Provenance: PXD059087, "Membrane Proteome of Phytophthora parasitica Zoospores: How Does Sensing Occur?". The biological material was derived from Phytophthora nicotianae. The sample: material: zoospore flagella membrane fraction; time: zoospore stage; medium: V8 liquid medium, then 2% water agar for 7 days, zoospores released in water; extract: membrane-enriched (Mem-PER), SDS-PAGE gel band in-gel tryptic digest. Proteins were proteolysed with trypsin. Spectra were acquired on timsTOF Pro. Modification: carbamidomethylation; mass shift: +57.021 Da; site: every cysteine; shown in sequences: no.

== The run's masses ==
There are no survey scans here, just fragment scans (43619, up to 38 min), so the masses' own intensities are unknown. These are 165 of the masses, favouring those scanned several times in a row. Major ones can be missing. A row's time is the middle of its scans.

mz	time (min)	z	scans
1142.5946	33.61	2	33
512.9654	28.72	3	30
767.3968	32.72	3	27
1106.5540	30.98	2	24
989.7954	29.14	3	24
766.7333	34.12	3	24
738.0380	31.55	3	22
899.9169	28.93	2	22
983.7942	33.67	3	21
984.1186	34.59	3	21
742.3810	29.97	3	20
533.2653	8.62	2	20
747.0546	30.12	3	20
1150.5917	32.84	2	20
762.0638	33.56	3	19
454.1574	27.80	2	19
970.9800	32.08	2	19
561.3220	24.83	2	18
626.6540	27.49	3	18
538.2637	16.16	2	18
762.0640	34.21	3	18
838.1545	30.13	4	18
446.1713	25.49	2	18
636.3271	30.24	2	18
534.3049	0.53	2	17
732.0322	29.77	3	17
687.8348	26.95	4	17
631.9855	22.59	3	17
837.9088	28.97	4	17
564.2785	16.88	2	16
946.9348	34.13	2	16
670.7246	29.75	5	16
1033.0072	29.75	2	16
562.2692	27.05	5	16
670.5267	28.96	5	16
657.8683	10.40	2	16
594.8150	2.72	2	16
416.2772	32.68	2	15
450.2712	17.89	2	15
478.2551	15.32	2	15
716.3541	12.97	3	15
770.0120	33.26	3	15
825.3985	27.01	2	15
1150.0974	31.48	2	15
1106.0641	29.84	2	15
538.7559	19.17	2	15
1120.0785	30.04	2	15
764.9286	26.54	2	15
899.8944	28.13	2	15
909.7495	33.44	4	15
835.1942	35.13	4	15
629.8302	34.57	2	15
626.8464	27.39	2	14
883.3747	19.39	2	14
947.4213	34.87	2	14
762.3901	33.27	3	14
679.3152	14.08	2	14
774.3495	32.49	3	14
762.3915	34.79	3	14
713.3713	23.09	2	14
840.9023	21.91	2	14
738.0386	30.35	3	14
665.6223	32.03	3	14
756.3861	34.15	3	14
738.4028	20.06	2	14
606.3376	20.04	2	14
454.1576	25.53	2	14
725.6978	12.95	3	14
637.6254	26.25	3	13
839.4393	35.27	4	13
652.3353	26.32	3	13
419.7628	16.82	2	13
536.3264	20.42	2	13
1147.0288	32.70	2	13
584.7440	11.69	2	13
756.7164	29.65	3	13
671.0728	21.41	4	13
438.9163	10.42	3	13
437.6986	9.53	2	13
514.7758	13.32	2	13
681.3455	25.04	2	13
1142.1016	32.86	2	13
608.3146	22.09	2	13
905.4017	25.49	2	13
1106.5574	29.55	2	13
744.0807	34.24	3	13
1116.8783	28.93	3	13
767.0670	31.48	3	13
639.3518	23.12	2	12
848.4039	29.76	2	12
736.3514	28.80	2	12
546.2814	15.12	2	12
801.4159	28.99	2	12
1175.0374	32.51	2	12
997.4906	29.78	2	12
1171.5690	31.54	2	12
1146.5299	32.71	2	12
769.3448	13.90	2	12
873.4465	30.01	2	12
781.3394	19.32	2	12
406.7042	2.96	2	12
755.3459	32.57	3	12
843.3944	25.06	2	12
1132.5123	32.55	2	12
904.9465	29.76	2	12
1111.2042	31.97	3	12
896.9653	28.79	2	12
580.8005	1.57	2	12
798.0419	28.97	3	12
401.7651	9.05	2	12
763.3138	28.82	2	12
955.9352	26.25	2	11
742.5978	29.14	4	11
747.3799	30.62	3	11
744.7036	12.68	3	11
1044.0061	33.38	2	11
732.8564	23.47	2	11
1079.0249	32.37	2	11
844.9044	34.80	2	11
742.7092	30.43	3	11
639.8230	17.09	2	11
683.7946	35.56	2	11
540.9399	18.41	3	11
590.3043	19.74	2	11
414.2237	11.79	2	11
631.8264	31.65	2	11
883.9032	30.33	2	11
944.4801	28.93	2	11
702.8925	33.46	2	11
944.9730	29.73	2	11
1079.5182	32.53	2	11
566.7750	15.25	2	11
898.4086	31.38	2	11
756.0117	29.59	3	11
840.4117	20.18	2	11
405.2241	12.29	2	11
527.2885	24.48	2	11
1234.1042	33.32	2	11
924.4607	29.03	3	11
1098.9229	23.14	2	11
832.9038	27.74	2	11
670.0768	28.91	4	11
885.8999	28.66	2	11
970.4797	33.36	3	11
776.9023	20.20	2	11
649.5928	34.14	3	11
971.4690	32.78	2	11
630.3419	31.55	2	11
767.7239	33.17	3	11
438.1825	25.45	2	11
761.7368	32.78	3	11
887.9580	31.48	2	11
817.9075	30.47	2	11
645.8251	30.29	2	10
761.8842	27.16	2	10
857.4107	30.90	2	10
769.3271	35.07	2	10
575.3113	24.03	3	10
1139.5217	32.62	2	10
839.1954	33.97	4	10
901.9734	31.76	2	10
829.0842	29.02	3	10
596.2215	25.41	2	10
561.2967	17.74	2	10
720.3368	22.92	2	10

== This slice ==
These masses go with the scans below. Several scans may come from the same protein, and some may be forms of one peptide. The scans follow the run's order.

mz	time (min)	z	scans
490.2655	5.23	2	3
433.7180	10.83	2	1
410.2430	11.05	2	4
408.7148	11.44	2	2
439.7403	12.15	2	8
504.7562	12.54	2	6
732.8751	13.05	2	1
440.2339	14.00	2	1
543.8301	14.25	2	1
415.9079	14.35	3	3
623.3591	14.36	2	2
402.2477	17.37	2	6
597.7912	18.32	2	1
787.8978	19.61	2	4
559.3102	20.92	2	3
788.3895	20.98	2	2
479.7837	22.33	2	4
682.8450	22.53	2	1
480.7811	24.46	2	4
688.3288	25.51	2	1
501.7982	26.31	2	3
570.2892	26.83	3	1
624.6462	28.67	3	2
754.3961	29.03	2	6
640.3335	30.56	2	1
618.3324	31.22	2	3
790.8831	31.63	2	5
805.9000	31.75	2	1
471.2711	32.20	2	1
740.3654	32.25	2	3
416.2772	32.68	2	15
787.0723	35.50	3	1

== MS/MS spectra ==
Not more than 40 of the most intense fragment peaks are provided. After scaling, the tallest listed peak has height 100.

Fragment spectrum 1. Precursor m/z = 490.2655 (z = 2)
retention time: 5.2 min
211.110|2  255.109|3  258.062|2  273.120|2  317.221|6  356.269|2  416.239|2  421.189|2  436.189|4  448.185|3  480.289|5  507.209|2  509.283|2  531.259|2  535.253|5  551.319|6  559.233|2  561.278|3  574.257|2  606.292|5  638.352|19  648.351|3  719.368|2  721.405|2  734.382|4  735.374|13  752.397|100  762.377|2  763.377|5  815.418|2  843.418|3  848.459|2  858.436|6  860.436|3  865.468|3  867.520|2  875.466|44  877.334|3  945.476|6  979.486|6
Leading candidate: NINSAYVAK (0.99)
From: Annexin (Annexin) Family (AM588_10000439, A0A0W8CFB9)
Ions assigned:
211.110 → b2-NH3
255.109 → internal NSA-H2O
273.120 → internal NSA
317.221 → y3
480.289 → y4
551.319 → y5
638.352 → y6
734.382 → y7-H2O
735.374 → y7-NH3
752.397 → y7
762.377 → b7
815.418 → b8-H2O
848.459 → y8-NH3
865.468 → y8

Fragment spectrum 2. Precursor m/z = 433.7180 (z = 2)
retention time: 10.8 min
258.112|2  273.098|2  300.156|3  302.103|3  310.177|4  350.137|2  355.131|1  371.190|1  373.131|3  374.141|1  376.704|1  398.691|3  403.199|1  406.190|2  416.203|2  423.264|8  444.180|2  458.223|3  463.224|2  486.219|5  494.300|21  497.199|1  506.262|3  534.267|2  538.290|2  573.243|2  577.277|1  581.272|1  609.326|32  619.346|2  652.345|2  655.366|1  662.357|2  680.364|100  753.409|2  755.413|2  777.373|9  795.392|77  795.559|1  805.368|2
Leading candidate: ADADALYK (0.99)
From: Annexin (Annexin) Family (AM588_10000439, A0A0W8CFB9)
Ions assigned:
258.112 → b3
300.156 → internal DAL
310.177 → y2
355.131 → b4-H2O
423.264 → y3
444.180 → b5
463.224 → internal DALY
494.300 → y4
609.326 → y5
662.357 → y6-H2O
680.364 → y6
777.373 → y7-H2O
795.392 → y7

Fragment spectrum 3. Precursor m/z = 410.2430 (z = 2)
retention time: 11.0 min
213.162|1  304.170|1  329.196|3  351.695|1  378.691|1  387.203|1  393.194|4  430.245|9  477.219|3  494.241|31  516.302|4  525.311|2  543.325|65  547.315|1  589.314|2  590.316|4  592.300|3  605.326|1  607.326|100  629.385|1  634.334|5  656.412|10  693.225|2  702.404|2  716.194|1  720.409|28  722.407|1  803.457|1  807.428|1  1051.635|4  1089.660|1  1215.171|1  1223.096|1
Leading candidate: VILTAM[+15.9949]R (0.99)
From: Annexin (Annexin) Family (AM588_10000439, A0A0W8CFB9)
Ions assigned:
213.162 → b2
304.170 → y5 2+
329.196 → y3-CH4SO
393.194 → y3
430.245 → y4-CH4SO
477.219 → y4-NH3
494.241 → y4
543.325 → y5-CH4SO
589.314 → y5-H2O
607.326 → y5
656.412 → y6-CH4SO
702.404 → y6-H2O
720.409 → y6

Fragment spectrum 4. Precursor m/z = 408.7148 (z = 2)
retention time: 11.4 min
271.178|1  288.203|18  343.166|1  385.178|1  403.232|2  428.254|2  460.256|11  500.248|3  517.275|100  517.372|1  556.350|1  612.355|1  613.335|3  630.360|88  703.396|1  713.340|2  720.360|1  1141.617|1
Leading candidate: GELGGDLR (0.99)
From: a variant or close relative of Annexin (Annexin) Family (AM588_10000439, A0A0W8CFB9)
Ions assigned:
271.178 → y2-NH3
288.203 → y2
403.232 → y3
460.256 → y4
500.248 → y5-NH3
517.275 → y5
612.355 → y6-H2O
613.335 → y6-NH3
630.360 → y6

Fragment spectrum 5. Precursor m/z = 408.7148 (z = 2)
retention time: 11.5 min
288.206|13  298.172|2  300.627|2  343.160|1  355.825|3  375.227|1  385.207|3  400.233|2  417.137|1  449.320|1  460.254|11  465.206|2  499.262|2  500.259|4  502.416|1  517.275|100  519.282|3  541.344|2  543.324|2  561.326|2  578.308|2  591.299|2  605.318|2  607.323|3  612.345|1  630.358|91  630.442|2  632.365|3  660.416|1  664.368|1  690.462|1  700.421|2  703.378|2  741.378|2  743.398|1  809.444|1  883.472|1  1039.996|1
Same precursor as scan 4 and at about the same time. Shared peaks include scan 4's y2, y4, y5 and y6.
Leading candidate: GELGGDLR (0.99)
From: a variant or close relative of Annexin (Annexin) Family (AM588_10000439, A0A0W8CFB9)
Ions assigned:
288.206 → y2
343.160 → internal LGGD
460.254 → y4
499.262 → y5-H2O
517.275 → y5
612.345 → y6-H2O
630.358 → y6
741.378 → y7-H2O

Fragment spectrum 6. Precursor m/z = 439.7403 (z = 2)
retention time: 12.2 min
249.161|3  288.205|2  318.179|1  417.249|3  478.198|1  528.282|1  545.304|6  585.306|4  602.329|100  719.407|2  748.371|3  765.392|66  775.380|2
Leading candidate: LYGQELR (0.99)
From: Annexin (Annexin) Family (AM588_10000439, A0A0W8CFB9)
Ions assigned:
249.161 → a2
288.205 → y2
417.249 → y3
478.198 → internal YGQE
528.282 → y4-NH3
545.304 → y4
585.306 → y5-NH3
602.329 → y5
748.371 → y6-NH3
765.392 → y6

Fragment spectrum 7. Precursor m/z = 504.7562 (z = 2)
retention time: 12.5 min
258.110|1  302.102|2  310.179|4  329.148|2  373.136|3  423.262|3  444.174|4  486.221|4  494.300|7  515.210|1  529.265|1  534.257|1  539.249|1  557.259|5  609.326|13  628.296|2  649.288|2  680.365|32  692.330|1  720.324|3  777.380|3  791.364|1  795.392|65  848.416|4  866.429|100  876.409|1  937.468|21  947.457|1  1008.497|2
Compared with scan 2, this peptide measures about 142.08 Da heavier. Recurring here: scan 2's y2, y3, y4, y5, y6 and y7.
Leading candidate: AAADADALYK (0.99)
From: Annexin (Annexin) Family (AM588_10000439, A0A0W8CFB9)
Ions assigned:
258.110 → internal AAD
302.102 → internal DAD
310.179 → y2
329.148 → b4
373.136 → internal ADAD
423.262 → y3
494.300 → y4
515.210 → b6
609.326 → y5
680.365 → y6
777.380 → y7-H2O
795.392 → y7
848.416 → y8-H2O
866.429 → y8
937.468 → y9

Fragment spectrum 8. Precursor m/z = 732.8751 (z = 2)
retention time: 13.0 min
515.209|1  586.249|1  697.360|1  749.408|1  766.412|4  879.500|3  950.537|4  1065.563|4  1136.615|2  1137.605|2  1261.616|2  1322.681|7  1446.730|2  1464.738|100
Compared with scan 7, the neutral mass is about 456.24 Da heavier. The peaks in common include that scan's b6. Moved by the same mass: that scan's y2 to 766.412 (y7 here), y3 to 879.500 (y8 here), y4 to 950.537 (y9 here), y5 to 1065.563 (y10 here), y6 to 1136.615 (y11 here).
Leading candidate: AAADADALYKAGE[+14.0157]GK (0.55); alternatively AAADADALYK[+14.0157]AGEGK (0.35)
From: a variant or close relative of Annexin (Annexin) Family (AM588_10000439, A0A0W8CFB9)
Ions assigned for the leading candidate:
515.209 → b6
586.249 → b7
697.360 → y14 2+
766.412 → y7
879.500 → y8
950.537 → y9
1065.563 → y10
1136.615 → y11
1261.616 → b13
1322.681 → y13
1464.738 → prec

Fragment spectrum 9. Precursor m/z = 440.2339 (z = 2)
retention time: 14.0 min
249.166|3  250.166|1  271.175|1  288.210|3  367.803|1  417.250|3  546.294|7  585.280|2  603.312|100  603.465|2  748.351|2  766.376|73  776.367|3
Against scan 6, this peptide measures about 0.99 Da heavier. The peaks in common include scan 6's y3. Moved by the same mass: scan 6's y4 to 546.294, y5 to 603.312, y6 to 766.376.
Leading candidate: LYGQ[+0.9840]ELR (0.99)
From: Annexin (Annexin) Family (AM588_10000439, A0A0W8CFB9)
Ions assigned:
271.175 → y2-NH3
417.250 → y3
546.294 → y4
603.312 → y5
748.351 → y6-H2O
766.376 → y6

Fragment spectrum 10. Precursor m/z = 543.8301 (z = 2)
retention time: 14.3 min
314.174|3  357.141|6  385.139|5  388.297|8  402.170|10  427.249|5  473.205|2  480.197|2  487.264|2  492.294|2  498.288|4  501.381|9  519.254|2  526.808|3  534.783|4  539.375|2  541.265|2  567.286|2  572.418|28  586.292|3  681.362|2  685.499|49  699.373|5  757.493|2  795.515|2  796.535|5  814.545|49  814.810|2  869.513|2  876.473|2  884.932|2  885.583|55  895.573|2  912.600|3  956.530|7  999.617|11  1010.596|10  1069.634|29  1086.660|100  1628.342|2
Leading candidate: SNAEIALLKK (0.99)
From: Annexin (Annexin) Family (AM588_10000439, A0A0W8CFB9)
Ions assigned:
314.174 → internal AEI
385.139 → b4-NH3
388.297 → y3
402.170 → b4
501.381 → y4
572.418 → y5
586.292 → b6
681.362 → b7-H2O
685.499 → y6
699.373 → b7
796.535 → y7-H2O
814.545 → y7
885.583 → y8
999.617 → y9
1086.660 → prec

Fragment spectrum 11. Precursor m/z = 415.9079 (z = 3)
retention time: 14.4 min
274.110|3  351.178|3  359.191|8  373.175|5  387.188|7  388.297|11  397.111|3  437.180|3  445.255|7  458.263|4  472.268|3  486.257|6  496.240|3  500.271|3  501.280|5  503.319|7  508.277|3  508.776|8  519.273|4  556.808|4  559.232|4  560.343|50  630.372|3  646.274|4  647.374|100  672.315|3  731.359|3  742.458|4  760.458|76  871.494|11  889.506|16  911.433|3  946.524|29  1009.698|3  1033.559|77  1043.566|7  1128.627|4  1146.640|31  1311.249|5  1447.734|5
Leading candidate: VLSGELSGDLKK (0.99)
From: Annexin (Annexin) Family (AM588_10000439, A0A0W8CFB9)
Ions assigned:
373.175 → internal LSGD
387.188 → internal LSGE
388.297 → y3
445.255 → y8 2+
458.263 → a5
486.257 → b5
503.319 → y4
508.277 → y10-H2O 2+
560.343 → y5
647.374 → y6
760.458 → y7
871.494 → y8-H2O
889.506 → y8
946.524 → y9
1033.559 → y10
1128.627 → y11-H2O
1146.640 → y11

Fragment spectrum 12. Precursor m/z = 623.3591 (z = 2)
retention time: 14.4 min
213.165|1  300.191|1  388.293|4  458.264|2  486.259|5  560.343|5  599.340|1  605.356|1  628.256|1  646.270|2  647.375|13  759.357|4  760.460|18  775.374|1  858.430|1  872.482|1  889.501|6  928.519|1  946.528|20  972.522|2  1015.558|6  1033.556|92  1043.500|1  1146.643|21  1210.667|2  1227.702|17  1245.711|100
The same neutral mass as scan 11, at another charge and at about the same time. Recurring here: scan 11's y3, y5, y6, y7, y8, y9, y10 and y11.
Leading candidate: VLSGELSGDLKK (0.99)
From: Annexin (Annexin) Family (AM588_10000439, A0A0W8CFB9)
Ions assigned:
300.191 → b3
388.293 → y3
458.264 → a5
486.259 → b5
560.343 → y5
599.340 → b6
647.375 → y6
760.460 → y7
858.430 → b9
872.482 → y8-NH3
889.501 → y8
928.519 → y9-H2O
946.528 → y9
1015.558 → y10-H2O
1033.556 → y10
1146.643 → y11
1245.711 → prec

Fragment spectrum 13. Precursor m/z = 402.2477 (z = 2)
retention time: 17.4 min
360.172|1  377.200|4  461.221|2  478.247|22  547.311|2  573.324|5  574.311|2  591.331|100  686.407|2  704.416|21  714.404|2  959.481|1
Against scan 3, this peptide measures about 15.99 Da lighter. Moved by the same mass: that scan's y3 to 377.200, y4 to 478.247, y5 to 591.331, y6 to 704.416.
Leading candidate: VILTAMR (0.99)
From: Annexin (Annexin) Family (AM588_10000439, A0A0W8CFB9)
Ions assigned:
360.172 → y3-NH3
377.200 → y3
461.221 → y4-NH3
478.247 → y4
573.324 → y5-H2O
574.311 → y5-NH3
591.331 → y5
686.407 → y6-H2O
704.416 → y6

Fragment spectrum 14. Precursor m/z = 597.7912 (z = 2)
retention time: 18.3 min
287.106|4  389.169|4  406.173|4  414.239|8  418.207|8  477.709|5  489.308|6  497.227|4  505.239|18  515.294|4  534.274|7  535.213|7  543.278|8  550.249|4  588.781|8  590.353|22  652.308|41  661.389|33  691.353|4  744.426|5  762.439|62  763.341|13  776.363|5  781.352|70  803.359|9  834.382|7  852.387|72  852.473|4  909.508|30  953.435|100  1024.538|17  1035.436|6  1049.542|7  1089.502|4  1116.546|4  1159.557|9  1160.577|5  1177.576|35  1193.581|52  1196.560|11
Leading candidate: GAITAEFSGDAR (0.99)
From: Annexin (Annexin) Family (AM588_10000439, A0A0W8CFB9)
Ions assigned:
414.239 → b5
418.207 → y4
505.239 → y5
543.278 → b6
652.308 → y6
763.341 → y7-H2O
781.352 → y7
834.382 → y8-H2O
852.387 → y8
953.435 → y9

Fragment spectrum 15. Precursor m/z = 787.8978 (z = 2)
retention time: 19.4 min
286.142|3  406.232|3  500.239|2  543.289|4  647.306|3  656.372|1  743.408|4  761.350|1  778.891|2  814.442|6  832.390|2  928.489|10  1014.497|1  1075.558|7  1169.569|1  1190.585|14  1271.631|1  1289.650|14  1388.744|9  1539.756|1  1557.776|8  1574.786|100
Leading candidate: GEVVDFNASIHTSAK (0.99)
From: Annexin (Annexin) Family (AM588_10000439, A0A0W8CFB9)
Ions assigned:
286.142 → b3
406.232 → y4
500.239 → b5
543.289 → y5
647.306 → b6
656.372 → y6
743.408 → y7
761.350 → b7
778.891 → prec-H2O 2+
814.442 → y8
832.390 → b8
928.489 → y9
1014.497 → b10-H2O
1075.558 → y10
1169.569 → b11
1190.585 → y11
1271.631 → y12-H2O
1289.650 → y12
1388.744 → y13
1574.786 → prec

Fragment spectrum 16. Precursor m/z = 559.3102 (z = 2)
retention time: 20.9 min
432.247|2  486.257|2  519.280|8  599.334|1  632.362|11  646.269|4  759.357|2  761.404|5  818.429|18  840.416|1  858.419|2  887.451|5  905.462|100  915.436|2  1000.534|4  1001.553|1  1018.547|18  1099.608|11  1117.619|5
Relative to scan 11, this peptide measures about 128.10 Da lighter. Recurring here: that scan's b5. Shifted by that mass: scan 11's y5 to 432.247 (y4 here), y6 to 519.280 (y5 here), y7 to 632.362 (y6 here), y8 to 761.404 (y7 here), y9 to 818.429 (y8 here).
Leading candidate: VLSGELSGDLK (0.99)
From: Annexin (Annexin) Family (AM588_10000439, A0A0W8CFB9)
Ions assigned:
432.247 → y4
486.257 → b5
519.280 → y5
599.334 → b6
632.362 → y6
761.404 → y7
818.429 → y8
840.416 → b9-H2O
858.419 → b9
887.451 → y9-H2O
905.462 → y9
1000.534 → y10-H2O
1018.547 → y10
1117.619 → prec

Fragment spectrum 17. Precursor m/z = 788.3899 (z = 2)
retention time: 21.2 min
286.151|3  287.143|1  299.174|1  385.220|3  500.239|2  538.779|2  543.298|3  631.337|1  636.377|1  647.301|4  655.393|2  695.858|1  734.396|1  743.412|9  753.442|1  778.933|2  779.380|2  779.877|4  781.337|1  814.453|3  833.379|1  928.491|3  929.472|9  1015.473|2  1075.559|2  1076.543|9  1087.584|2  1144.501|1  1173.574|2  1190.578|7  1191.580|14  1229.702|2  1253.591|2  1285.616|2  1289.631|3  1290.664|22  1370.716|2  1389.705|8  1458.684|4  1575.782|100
Against scan 15, this peptide measures about 0.98 Da heavier. The peaks in common include that scan's b5, b6, y5, y7 and y8. Moved by the same mass: scan 15's b8 to 833.379, y9 to 929.472, y10 to 1076.543, y11 to 1191.580, y13 to 1389.705.
Leading candidate: GEVVDFN[+0.9840]ASIHTSAK (0.98)
From: Annexin (Annexin) Family (AM588_10000439, A0A0W8CFB9)
Ions assigned:
500.239 → b5
538.779 → y10 2+
543.298 → y5
647.301 → b6
743.412 → y7
779.380 → prec-H2O 2+
779.877 → prec-NH3 2+
814.453 → y8
833.379 → b8
929.472 → y9
1015.473 → b10-H2O
1076.543 → y10
1173.574 → y11-H2O
1191.580 → y11
1253.591 → b12-H2O
1290.664 → y12
1389.705 → y13
1575.782 → prec

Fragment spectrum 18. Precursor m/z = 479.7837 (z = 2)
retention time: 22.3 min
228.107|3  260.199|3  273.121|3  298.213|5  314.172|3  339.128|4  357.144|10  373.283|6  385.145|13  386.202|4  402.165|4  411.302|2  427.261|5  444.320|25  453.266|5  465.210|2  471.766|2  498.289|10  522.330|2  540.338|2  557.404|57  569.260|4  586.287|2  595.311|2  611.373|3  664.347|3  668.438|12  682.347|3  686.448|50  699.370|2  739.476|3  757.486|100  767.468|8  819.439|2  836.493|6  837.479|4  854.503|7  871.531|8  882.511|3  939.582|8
Against scan 10, the neutral mass is about 128.09 Da lighter. Shared peaks include that scan's b4, b6 and b7. Shifted by that mass: that scan's y3 to 260.199 (y2 here), y4 to 373.283 (y3 here), y5 to 444.320 (y4 here), y6 to 557.404 (y5 here), y7 to 686.448 (y6 here).
Leading candidate: SNAEIALLK (0.99)
From: Annexin (Annexin) Family (AM588_10000439, A0A0W8CFB9)
Ions assigned:
260.199 → y2
273.121 → b3
298.213 → internal IAL
314.172 → internal AEI
373.283 → y3
402.165 → b4
411.302 → internal IALL
427.261 → y8-H2O 2+
444.320 → y4
557.404 → y5
569.260 → b6-NH3
586.287 → b6
668.438 → y6-H2O
682.347 → b7-NH3
686.448 → y6
699.370 → b7
739.476 → y7-H2O
757.486 → y7
854.503 → y8-NH3
871.531 → y8

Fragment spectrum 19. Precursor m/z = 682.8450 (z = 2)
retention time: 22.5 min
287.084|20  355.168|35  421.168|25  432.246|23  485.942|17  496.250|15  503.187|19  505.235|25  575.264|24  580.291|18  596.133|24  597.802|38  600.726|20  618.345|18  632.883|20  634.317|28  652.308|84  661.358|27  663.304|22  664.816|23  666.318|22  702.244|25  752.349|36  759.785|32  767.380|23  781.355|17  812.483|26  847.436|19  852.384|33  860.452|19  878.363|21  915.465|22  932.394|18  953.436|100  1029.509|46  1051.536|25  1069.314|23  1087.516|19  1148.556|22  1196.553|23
Compared with scan 14, this peptide measures about 170.11 Da heavier. Recurring here: scan 14's y5, y6, y7, y8 and y9.
Leading candidate: VAGAITAEFSGDAR (0.90)
From: Annexin (Annexin) Family (AM588_10000439, A0A0W8CFB9)
Ions assigned:
505.235 → y5
597.802 → y12 2+
652.308 → y6
781.355 → y7
852.384 → y8
860.452 → b9
953.436 → y9

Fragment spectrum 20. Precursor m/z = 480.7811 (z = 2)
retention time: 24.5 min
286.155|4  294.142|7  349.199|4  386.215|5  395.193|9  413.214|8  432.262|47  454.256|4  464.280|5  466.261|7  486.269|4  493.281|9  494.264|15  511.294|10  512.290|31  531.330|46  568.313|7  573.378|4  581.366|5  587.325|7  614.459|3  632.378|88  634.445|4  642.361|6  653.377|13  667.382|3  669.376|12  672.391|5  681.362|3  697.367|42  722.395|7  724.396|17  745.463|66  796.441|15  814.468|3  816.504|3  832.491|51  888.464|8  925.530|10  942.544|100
Leading candidate: QSLTVWVK (0.99)
From: Annexin (Annexin) Family (AM588_10000439, A0A0W8CFB9)
Ions assigned:
286.155 → internal VW
432.262 → y3
486.269 → internal TVWV
511.294 → b5-H2O
531.330 → y4
632.378 → y5
697.367 → b6-H2O
745.463 → y6
796.441 → b7-H2O
832.491 → y7

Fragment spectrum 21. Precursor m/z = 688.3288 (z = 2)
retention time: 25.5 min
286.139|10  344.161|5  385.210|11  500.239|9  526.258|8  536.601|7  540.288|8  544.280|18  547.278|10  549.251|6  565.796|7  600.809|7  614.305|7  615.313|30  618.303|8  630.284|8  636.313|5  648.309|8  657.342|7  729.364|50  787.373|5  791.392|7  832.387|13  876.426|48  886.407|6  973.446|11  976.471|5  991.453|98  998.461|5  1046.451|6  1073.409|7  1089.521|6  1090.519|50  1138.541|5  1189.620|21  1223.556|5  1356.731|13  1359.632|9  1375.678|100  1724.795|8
Compared with scan 15, this peptide measures about 199.14 Da lighter. Shared peaks include scan 15's b3, b5 and b8. Moved by the same mass: that scan's y7 to 544.280 (y5 here), y8 to 615.313 (y6 here), y9 to 729.364 (y7 here), y10 to 876.426 (y8 here), y11 to 991.453 (y9 here).
Leading candidate: GEVVDFNASIHTS (0.99)
From: Annexin (Annexin) Family (AM588_10000439, A0A0W8CFB9)
Ions assigned:
286.139 → b3
344.161 → y3
385.210 → b4
500.239 → b5
526.258 → y5-H2O
544.280 → y5
615.313 → y6
729.364 → y7
832.387 → b8
876.426 → y8
973.446 → y9-H2O
991.453 → y9
1090.519 → y10

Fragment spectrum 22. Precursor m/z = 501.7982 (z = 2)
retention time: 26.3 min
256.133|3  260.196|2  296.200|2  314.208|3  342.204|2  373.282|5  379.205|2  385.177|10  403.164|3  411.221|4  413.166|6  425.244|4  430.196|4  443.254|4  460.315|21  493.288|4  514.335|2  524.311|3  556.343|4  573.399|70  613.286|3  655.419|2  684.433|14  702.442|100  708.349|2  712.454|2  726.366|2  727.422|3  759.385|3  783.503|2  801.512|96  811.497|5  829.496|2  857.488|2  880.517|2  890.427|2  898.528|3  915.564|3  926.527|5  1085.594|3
Leading candidate: SNVEISLLK (0.99)
From: a variant or close relative of Annexin (Annexin) Family (AM588_10000439, A0A0W8CFB9)
Ions assigned:
260.196 → y2
296.200 → internal ISL-H2O
314.208 → internal ISL
342.204 → internal VEI
373.282 → y3
413.166 → b4-NH3
430.196 → b4
443.254 → internal EISL
460.315 → y4
493.288 → prec-NH3 2+
573.399 → y5
613.286 → b6-NH3
684.433 → y6-H2O
702.442 → y6
726.366 → b7-NH3
783.503 → y7-H2O
801.512 → y7
898.528 → y8-NH3

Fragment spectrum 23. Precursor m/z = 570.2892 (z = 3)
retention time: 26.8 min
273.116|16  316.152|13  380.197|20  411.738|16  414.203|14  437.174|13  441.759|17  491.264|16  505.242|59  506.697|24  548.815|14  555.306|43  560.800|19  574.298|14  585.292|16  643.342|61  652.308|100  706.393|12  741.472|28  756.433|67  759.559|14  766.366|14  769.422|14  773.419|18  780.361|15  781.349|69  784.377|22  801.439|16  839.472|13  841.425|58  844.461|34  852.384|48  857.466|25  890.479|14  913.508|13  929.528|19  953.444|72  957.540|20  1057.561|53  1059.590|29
Compared with scan 19, this peptide measures about 344.17 Da heavier. Recurring here: scan 19's y5, y6, y7, y8 and y9.
Leading candidate: KTDVAGAITAEFSGDAR (0.90)
From: Annexin (Annexin) Family (AM588_10000439, A0A0W8CFB9)
Ions assigned:
316.152 → internal TDV
505.242 → y5
643.342 → b7
652.308 → y6
756.433 → b8
781.349 → y7
839.472 → b9-H2O
852.384 → y8
857.466 → b9
953.444 → y9
1057.561 → b11

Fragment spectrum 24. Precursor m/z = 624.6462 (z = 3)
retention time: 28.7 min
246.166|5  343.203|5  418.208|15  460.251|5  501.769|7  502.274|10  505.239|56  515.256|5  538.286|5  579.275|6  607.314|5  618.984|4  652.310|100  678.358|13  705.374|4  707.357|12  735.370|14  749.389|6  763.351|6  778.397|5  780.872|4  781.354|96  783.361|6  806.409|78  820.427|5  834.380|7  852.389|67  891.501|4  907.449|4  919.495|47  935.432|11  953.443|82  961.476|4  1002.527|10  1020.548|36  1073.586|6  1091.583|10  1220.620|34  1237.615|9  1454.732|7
Relative to scan 23, the neutral mass is about 163.07 Da heavier. The peaks in common include scan 23's y5, y6, y7, y8 and y9. Moved by the same mass: that scan's b7 to 806.409 (b8 here), b8 to 919.495 (b9 here), b9 to 1020.548 (b10 here), b11 to 1220.620 (b12 here).
Leading candidate: YKTDVAGAITAEFSGDAR (0.99)
From: Annexin (Annexin) Family (AM588_10000439, A0A0W8CFB9)
Ions assigned:
343.203 → internal GAIT
418.208 → y4
460.251 → b9 2+
501.769 → b10-H2O 2+
505.239 → y5
607.314 → b5
652.310 → y6
678.358 → b6
735.370 → b7
763.351 → y7-H2O
781.354 → y7
806.409 → b8
834.380 → y8-H2O
852.389 → y8
891.501 → a9
919.495 → b9
935.432 → y9-H2O
953.443 → y9
1002.527 → b10-H2O
1020.548 → b10
1073.586 → b11-H2O
1091.583 → b11
1220.620 → b12
1454.732 → b14

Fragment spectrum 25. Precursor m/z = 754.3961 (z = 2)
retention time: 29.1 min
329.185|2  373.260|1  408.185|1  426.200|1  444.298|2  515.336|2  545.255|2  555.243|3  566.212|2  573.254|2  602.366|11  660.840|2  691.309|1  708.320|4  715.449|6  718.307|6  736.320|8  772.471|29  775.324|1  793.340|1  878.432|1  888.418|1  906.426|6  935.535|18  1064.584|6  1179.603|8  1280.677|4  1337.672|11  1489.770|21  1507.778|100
Leading candidate: GLGTDEYGLSAAVVR (0.99)
From: a variant or close relative of Annexin (Annexin) Family (AM588_10000439, A0A0W8CFB9)
Ions assigned:
329.185 → b4
373.260 → y3
426.200 → b5-H2O
444.298 → y4
515.336 → y5
555.243 → b6-H2O
573.254 → b6
602.366 → y6
708.320 → a7
715.449 → y7
718.307 → b7-H2O
736.320 → b7
772.471 → y8
775.324 → b8-H2O
793.340 → b8
878.432 → a9
888.418 → b9-H2O
906.426 → b9
935.535 → y9
1064.584 → y10
1179.603 → y11
1337.672 → y13
1507.778 → prec

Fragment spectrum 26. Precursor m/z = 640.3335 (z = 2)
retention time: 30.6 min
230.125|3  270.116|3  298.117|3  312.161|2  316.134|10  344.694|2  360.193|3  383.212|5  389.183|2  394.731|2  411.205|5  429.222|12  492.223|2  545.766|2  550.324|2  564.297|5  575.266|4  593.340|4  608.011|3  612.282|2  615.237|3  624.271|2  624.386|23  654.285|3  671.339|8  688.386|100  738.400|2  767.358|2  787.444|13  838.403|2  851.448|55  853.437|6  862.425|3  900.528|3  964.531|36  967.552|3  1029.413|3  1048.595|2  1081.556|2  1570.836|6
Leading candidate: EWIYPVVM[+15.9949]AR (0.70)
From: Annexin (Annexin) Family (AM588_10000439, A0A0W8CFB9), if the peptide is right
Ions assigned:
298.117 → b2-H2O
316.134 → b2
344.694 → y6 2+
360.193 → internal YPV
411.205 → b3-H2O
624.386 → y6-CH4SO
688.386 → y6
787.444 → y7-CH4SO
851.448 → y7
900.528 → y8-CH4SO
964.531 → y8

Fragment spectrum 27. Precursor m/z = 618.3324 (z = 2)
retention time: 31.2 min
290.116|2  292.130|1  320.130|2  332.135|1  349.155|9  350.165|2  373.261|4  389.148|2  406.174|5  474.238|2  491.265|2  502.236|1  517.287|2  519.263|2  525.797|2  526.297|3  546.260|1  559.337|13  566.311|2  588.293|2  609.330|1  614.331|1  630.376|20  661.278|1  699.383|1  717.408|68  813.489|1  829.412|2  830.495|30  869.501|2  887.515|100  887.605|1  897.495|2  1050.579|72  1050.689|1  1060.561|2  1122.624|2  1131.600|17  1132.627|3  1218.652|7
Leading candidate: NAYGLSAWVVR (0.99)
From: Annexin (Annexin) Family (AM588_10000439, A0A0W8CFB9)
Ions assigned:
292.130 → internal AYG
349.155 → b3
373.261 → y3
389.148 → b4-NH3
406.174 → b4
491.265 → a5
502.236 → b5-NH3
517.287 → y9-NH3 2+
519.263 → b5
525.797 → y9 2+
559.337 → y4
609.330 → prec-H2O 2+
630.376 → y5
717.408 → y6
830.495 → y7
869.501 → y8-H2O
887.515 → y8
1050.579 → y9

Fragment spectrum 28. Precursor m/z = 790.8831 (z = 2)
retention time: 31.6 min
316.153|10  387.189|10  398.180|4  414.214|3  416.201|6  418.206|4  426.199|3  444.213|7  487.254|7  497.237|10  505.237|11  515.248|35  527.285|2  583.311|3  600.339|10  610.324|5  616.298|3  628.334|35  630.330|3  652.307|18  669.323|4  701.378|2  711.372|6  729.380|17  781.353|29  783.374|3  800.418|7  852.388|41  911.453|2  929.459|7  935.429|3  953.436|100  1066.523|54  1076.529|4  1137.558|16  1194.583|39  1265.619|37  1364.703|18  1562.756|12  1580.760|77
Relative to scan 23, this peptide measures about 128.09 Da lighter. The peaks in common include scan 23's y5, y6, y7, y8 and y9. Shifted by that mass: scan 23's b7 to 515.248 (b6 here), b8 to 628.334 (b7 here), b9 to 729.380 (b8 here), b11 to 929.459 (b10 here).
Leading candidate: TDVAGAITAEFSGDAR (0.99)
From: Annexin (Annexin) Family (AM588_10000439, A0A0W8CFB9)
Ions assigned:
316.153 → b3
387.189 → b4
418.206 → y4
426.199 → b5-H2O
444.213 → b5
487.254 → a6
497.237 → b6-H2O
505.237 → y5
515.248 → b6
600.339 → a7
610.324 → b7-H2O
628.334 → b7
652.307 → y6
711.372 → b8-H2O
729.380 → b8
781.353 → y7
800.418 → b9
852.388 → y8
911.453 → b10-H2O
929.459 → b10
935.429 → y9-H2O
953.436 → y9
1066.523 → y10
1076.529 → b11
1137.558 → y11
1194.583 → y12
1265.619 → y13
1580.760 → prec

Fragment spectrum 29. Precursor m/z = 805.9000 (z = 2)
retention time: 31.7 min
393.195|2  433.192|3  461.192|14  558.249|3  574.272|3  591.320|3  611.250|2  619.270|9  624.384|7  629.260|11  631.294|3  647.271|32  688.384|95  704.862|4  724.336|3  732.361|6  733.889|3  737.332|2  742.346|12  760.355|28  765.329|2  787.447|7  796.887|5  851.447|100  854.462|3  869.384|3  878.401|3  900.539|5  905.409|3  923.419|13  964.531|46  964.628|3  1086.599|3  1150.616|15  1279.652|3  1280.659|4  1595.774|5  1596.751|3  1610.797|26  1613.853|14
Leading candidate: TTEEWIYPVVM[+15.9949]AR (0.99)
From: Annexin (Annexin) Family (AM588_10000439, A0A0W8CFB9)
Ions assigned:
393.195 → y3
433.192 → a4
461.192 → b4
624.384 → y6-CH4SO
629.260 → b5-H2O
647.271 → b5
688.384 → y6
704.862 → y11 2+
732.361 → a6
742.346 → b6-H2O
760.355 → b6
787.447 → y7-CH4SO
796.887 → prec-H2O 2+
851.447 → y7
900.539 → y8-CH4SO
905.409 → b7-H2O
923.419 → b7
964.531 → y8
1150.616 → y9
1279.652 → y10
1280.659 → y10 isotope
1610.797 → prec

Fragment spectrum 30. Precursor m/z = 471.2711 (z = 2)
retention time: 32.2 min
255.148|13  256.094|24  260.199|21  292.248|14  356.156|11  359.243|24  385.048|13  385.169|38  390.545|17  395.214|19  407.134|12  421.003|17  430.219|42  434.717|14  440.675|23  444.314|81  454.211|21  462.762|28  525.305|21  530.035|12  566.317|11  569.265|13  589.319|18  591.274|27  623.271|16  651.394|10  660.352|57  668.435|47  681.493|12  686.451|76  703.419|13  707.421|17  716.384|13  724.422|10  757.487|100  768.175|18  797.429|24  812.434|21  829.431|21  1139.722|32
Relative to scan 18, this peptide measures about 17.03 Da lighter. The peaks in common include that scan's y2, y4, y6 and y7. Moved by the same mass: scan 18's b3 to 256.094, b6 to 569.265.
Leading candidate: SN[-17.0265]AEIALLK (0.70)
From: Annexin (Annexin) Family (AM588_10000439, A0A0W8CFB9), if the peptide is right
Ions assigned:
256.094 → b3
260.199 → y2
444.314 → y4
462.762 → prec-NH3 2+
569.265 → b6
668.435 → y6-H2O
686.451 → y6
757.487 → y7

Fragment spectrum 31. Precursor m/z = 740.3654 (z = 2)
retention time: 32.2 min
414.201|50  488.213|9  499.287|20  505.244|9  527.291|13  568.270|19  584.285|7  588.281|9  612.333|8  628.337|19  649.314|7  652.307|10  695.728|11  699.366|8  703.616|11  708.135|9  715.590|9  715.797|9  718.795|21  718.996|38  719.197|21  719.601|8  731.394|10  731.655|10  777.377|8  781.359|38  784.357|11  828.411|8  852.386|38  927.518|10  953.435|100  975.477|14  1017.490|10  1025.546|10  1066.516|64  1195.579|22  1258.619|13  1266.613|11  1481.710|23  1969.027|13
Compared with scan 28, this peptide measures about 101.04 Da lighter. Recurring here: scan 28's y5, y6, y7, y8, y9 and y10. Moved by the same mass: scan 28's b7 to 527.291 (b6 here), b8 to 628.337 (b7 here), b9 to 699.366 (b8 here), b10 to 828.411 (b9 here), b11 to 975.477 (b10 here).
Leading candidate: DVAGAITAEFSGDAR (0.90)
From: Annexin (Annexin) Family (AM588_10000439, A0A0W8CFB9)
Ions assigned:
414.201 → b5
488.213 → y5-NH3
499.287 → a6
505.244 → y5
527.291 → b6
628.337 → b7
652.307 → y6
699.366 → b8
781.359 → y7
828.411 → b9
852.386 → y8
953.435 → y9
975.477 → b10
1066.516 → y10

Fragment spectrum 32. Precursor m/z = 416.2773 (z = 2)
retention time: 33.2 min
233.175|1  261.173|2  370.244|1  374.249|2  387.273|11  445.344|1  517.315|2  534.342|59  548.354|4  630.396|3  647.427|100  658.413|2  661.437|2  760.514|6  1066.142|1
Leading candidate: ALLFLVR (0.99)
From: Annexin (Annexin) Family (AM588_10000439, A0A0W8CFB9)
Ions assigned:
370.244 → y3-NH3
387.273 → y3
517.315 → y4-NH3
534.342 → y4
630.396 → y5-NH3
647.427 → y5
760.514 → y6

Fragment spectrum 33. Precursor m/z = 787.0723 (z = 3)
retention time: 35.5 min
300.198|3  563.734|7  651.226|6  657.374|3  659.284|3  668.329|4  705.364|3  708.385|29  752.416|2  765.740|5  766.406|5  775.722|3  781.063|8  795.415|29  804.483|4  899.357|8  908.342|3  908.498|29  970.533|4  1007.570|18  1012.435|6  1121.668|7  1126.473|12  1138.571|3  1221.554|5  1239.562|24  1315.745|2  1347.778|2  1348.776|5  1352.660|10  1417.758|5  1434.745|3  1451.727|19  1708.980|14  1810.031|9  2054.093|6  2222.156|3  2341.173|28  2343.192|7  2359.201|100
Leading candidate: M[+15.9949]GTDETTFINILVLSPAEHVR (0.99)
From: Annexin (Annexin) Family (AM588_10000439, A0A0W8CFB9)
Ions assigned:
651.226 → b6
708.385 → y6
765.740 → prec-CH4SO 3+
781.063 → prec-H2O 3+
795.415 → y7
804.483 → y14 2+
899.357 → b8
908.498 → y8
1007.570 → y9
1012.435 → b9
1126.473 → b10
1221.554 → b11-H2O
1239.562 → b11
1347.778 → y12
1352.660 → b12
1451.727 → b13
1708.980 → y15
1810.031 → y16
2054.093 → y18
2359.201 → prec

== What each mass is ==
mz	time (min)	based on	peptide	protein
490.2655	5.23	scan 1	NINSAYVAK	Annexin (Annexin) Family (A0A0W8CFB9)
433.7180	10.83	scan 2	ADADALYK	Annexin (Annexin) Family (A0A0W8CFB9)
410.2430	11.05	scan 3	VILTAM[+15.9949]R	Annexin (Annexin) Family (A0A0W8CFB9)
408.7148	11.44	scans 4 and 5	GELGGDLR	a variant or close relative of Annexin (Annexin) Family (A0A0W8CFB9)
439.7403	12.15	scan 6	LYGQELR	Annexin (Annexin) Family (A0A0W8CFB9)
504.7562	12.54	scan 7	AAADADALYK	Annexin (Annexin) Family (A0A0W8CFB9)
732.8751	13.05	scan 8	AAADADALYKAGE[+14.0157]GK (site uncertain)	a variant or close relative of Annexin (Annexin) Family (A0A0W8CFB9)
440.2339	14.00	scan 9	LYGQ[+0.9840]ELR	Annexin (Annexin) Family (A0A0W8CFB9)
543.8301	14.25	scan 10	SNAEIALLKK	Annexin (Annexin) Family (A0A0W8CFB9)
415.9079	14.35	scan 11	VLSGELSGDLKK	Annexin (Annexin) Family (A0A0W8CFB9)
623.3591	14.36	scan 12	VLSGELSGDLKK	Annexin (Annexin) Family (A0A0W8CFB9)
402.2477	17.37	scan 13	VILTAMR	Annexin (Annexin) Family (A0A0W8CFB9)
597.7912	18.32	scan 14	GAITAEFSGDAR	Annexin (Annexin) Family (A0A0W8CFB9)
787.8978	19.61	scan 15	GEVVDFNASIHTSAK	Annexin (Annexin) Family (A0A0W8CFB9)
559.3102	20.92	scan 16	VLSGELSGDLK	Annexin (Annexin) Family (A0A0W8CFB9)
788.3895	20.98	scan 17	GEVVDFN[+0.9840]ASIHTSAK	Annexin (Annexin) Family (A0A0W8CFB9)
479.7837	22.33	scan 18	SNAEIALLK	Annexin (Annexin) Family (A0A0W8CFB9)
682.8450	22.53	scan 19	VAGAITAEFSGDAR	Annexin (Annexin) Family (A0A0W8CFB9)
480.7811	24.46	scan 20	QSLTVWVK	Annexin (Annexin) Family (A0A0W8CFB9)
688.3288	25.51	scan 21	GEVVDFNASIHTS	Annexin (Annexin) Family (A0A0W8CFB9)
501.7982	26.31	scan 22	SNVEISLLK	a variant or close relative of Annexin (Annexin) Family (A0A0W8CFB9)
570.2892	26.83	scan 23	KTDVAGAITAEFSGDAR	Annexin (Annexin) Family (A0A0W8CFB9)
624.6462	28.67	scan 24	YKTDVAGAITAEFSGDAR	Annexin (Annexin) Family (A0A0W8CFB9)
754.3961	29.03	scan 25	GLGTDEYGLSAAVVR	a variant or close relative of Annexin (Annexin) Family (A0A0W8CFB9)
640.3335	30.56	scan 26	EWIYPVVM[+15.9949]AR (uncertain)	Annexin (Annexin) Family (A0A0W8CFB9), if the peptide is right
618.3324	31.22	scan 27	NAYGLSAWVVR	Annexin (Annexin) Family (A0A0W8CFB9)
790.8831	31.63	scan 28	TDVAGAITAEFSGDAR	Annexin (Annexin) Family (A0A0W8CFB9)
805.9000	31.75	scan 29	TTEEWIYPVVM[+15.9949]AR	Annexin (Annexin) Family (A0A0W8CFB9)
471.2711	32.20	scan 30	SN[-17.0265]AEIALLK (uncertain)	Annexin (Annexin) Family (A0A0W8CFB9), if the peptide is right
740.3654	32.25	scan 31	DVAGAITAEFSGDAR	Annexin (Annexin) Family (A0A0W8CFB9)
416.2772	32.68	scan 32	ALLFLVR	Annexin (Annexin) Family (A0A0W8CFB9)
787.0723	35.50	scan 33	M[+15.9949]GTDETTFINILVLSPAEHVR	Annexin (Annexin) Family (A0A0W8CFB9)

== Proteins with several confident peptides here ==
- Scans 1, 2, 3, 4, 5, 6, 7, 8, 9, 10, 11, 12, 13, 14, 15, 16, 17, 18, 19, 20, 21, 22, 23, 24, 25, 27, 28, 29, 31, 32 and 33: 26 peptides of Annexin (Annexin) Family (AM588_10000439, A0A0W8CFB9) or of its close relatives. Scans 26 and 30 may belong here too.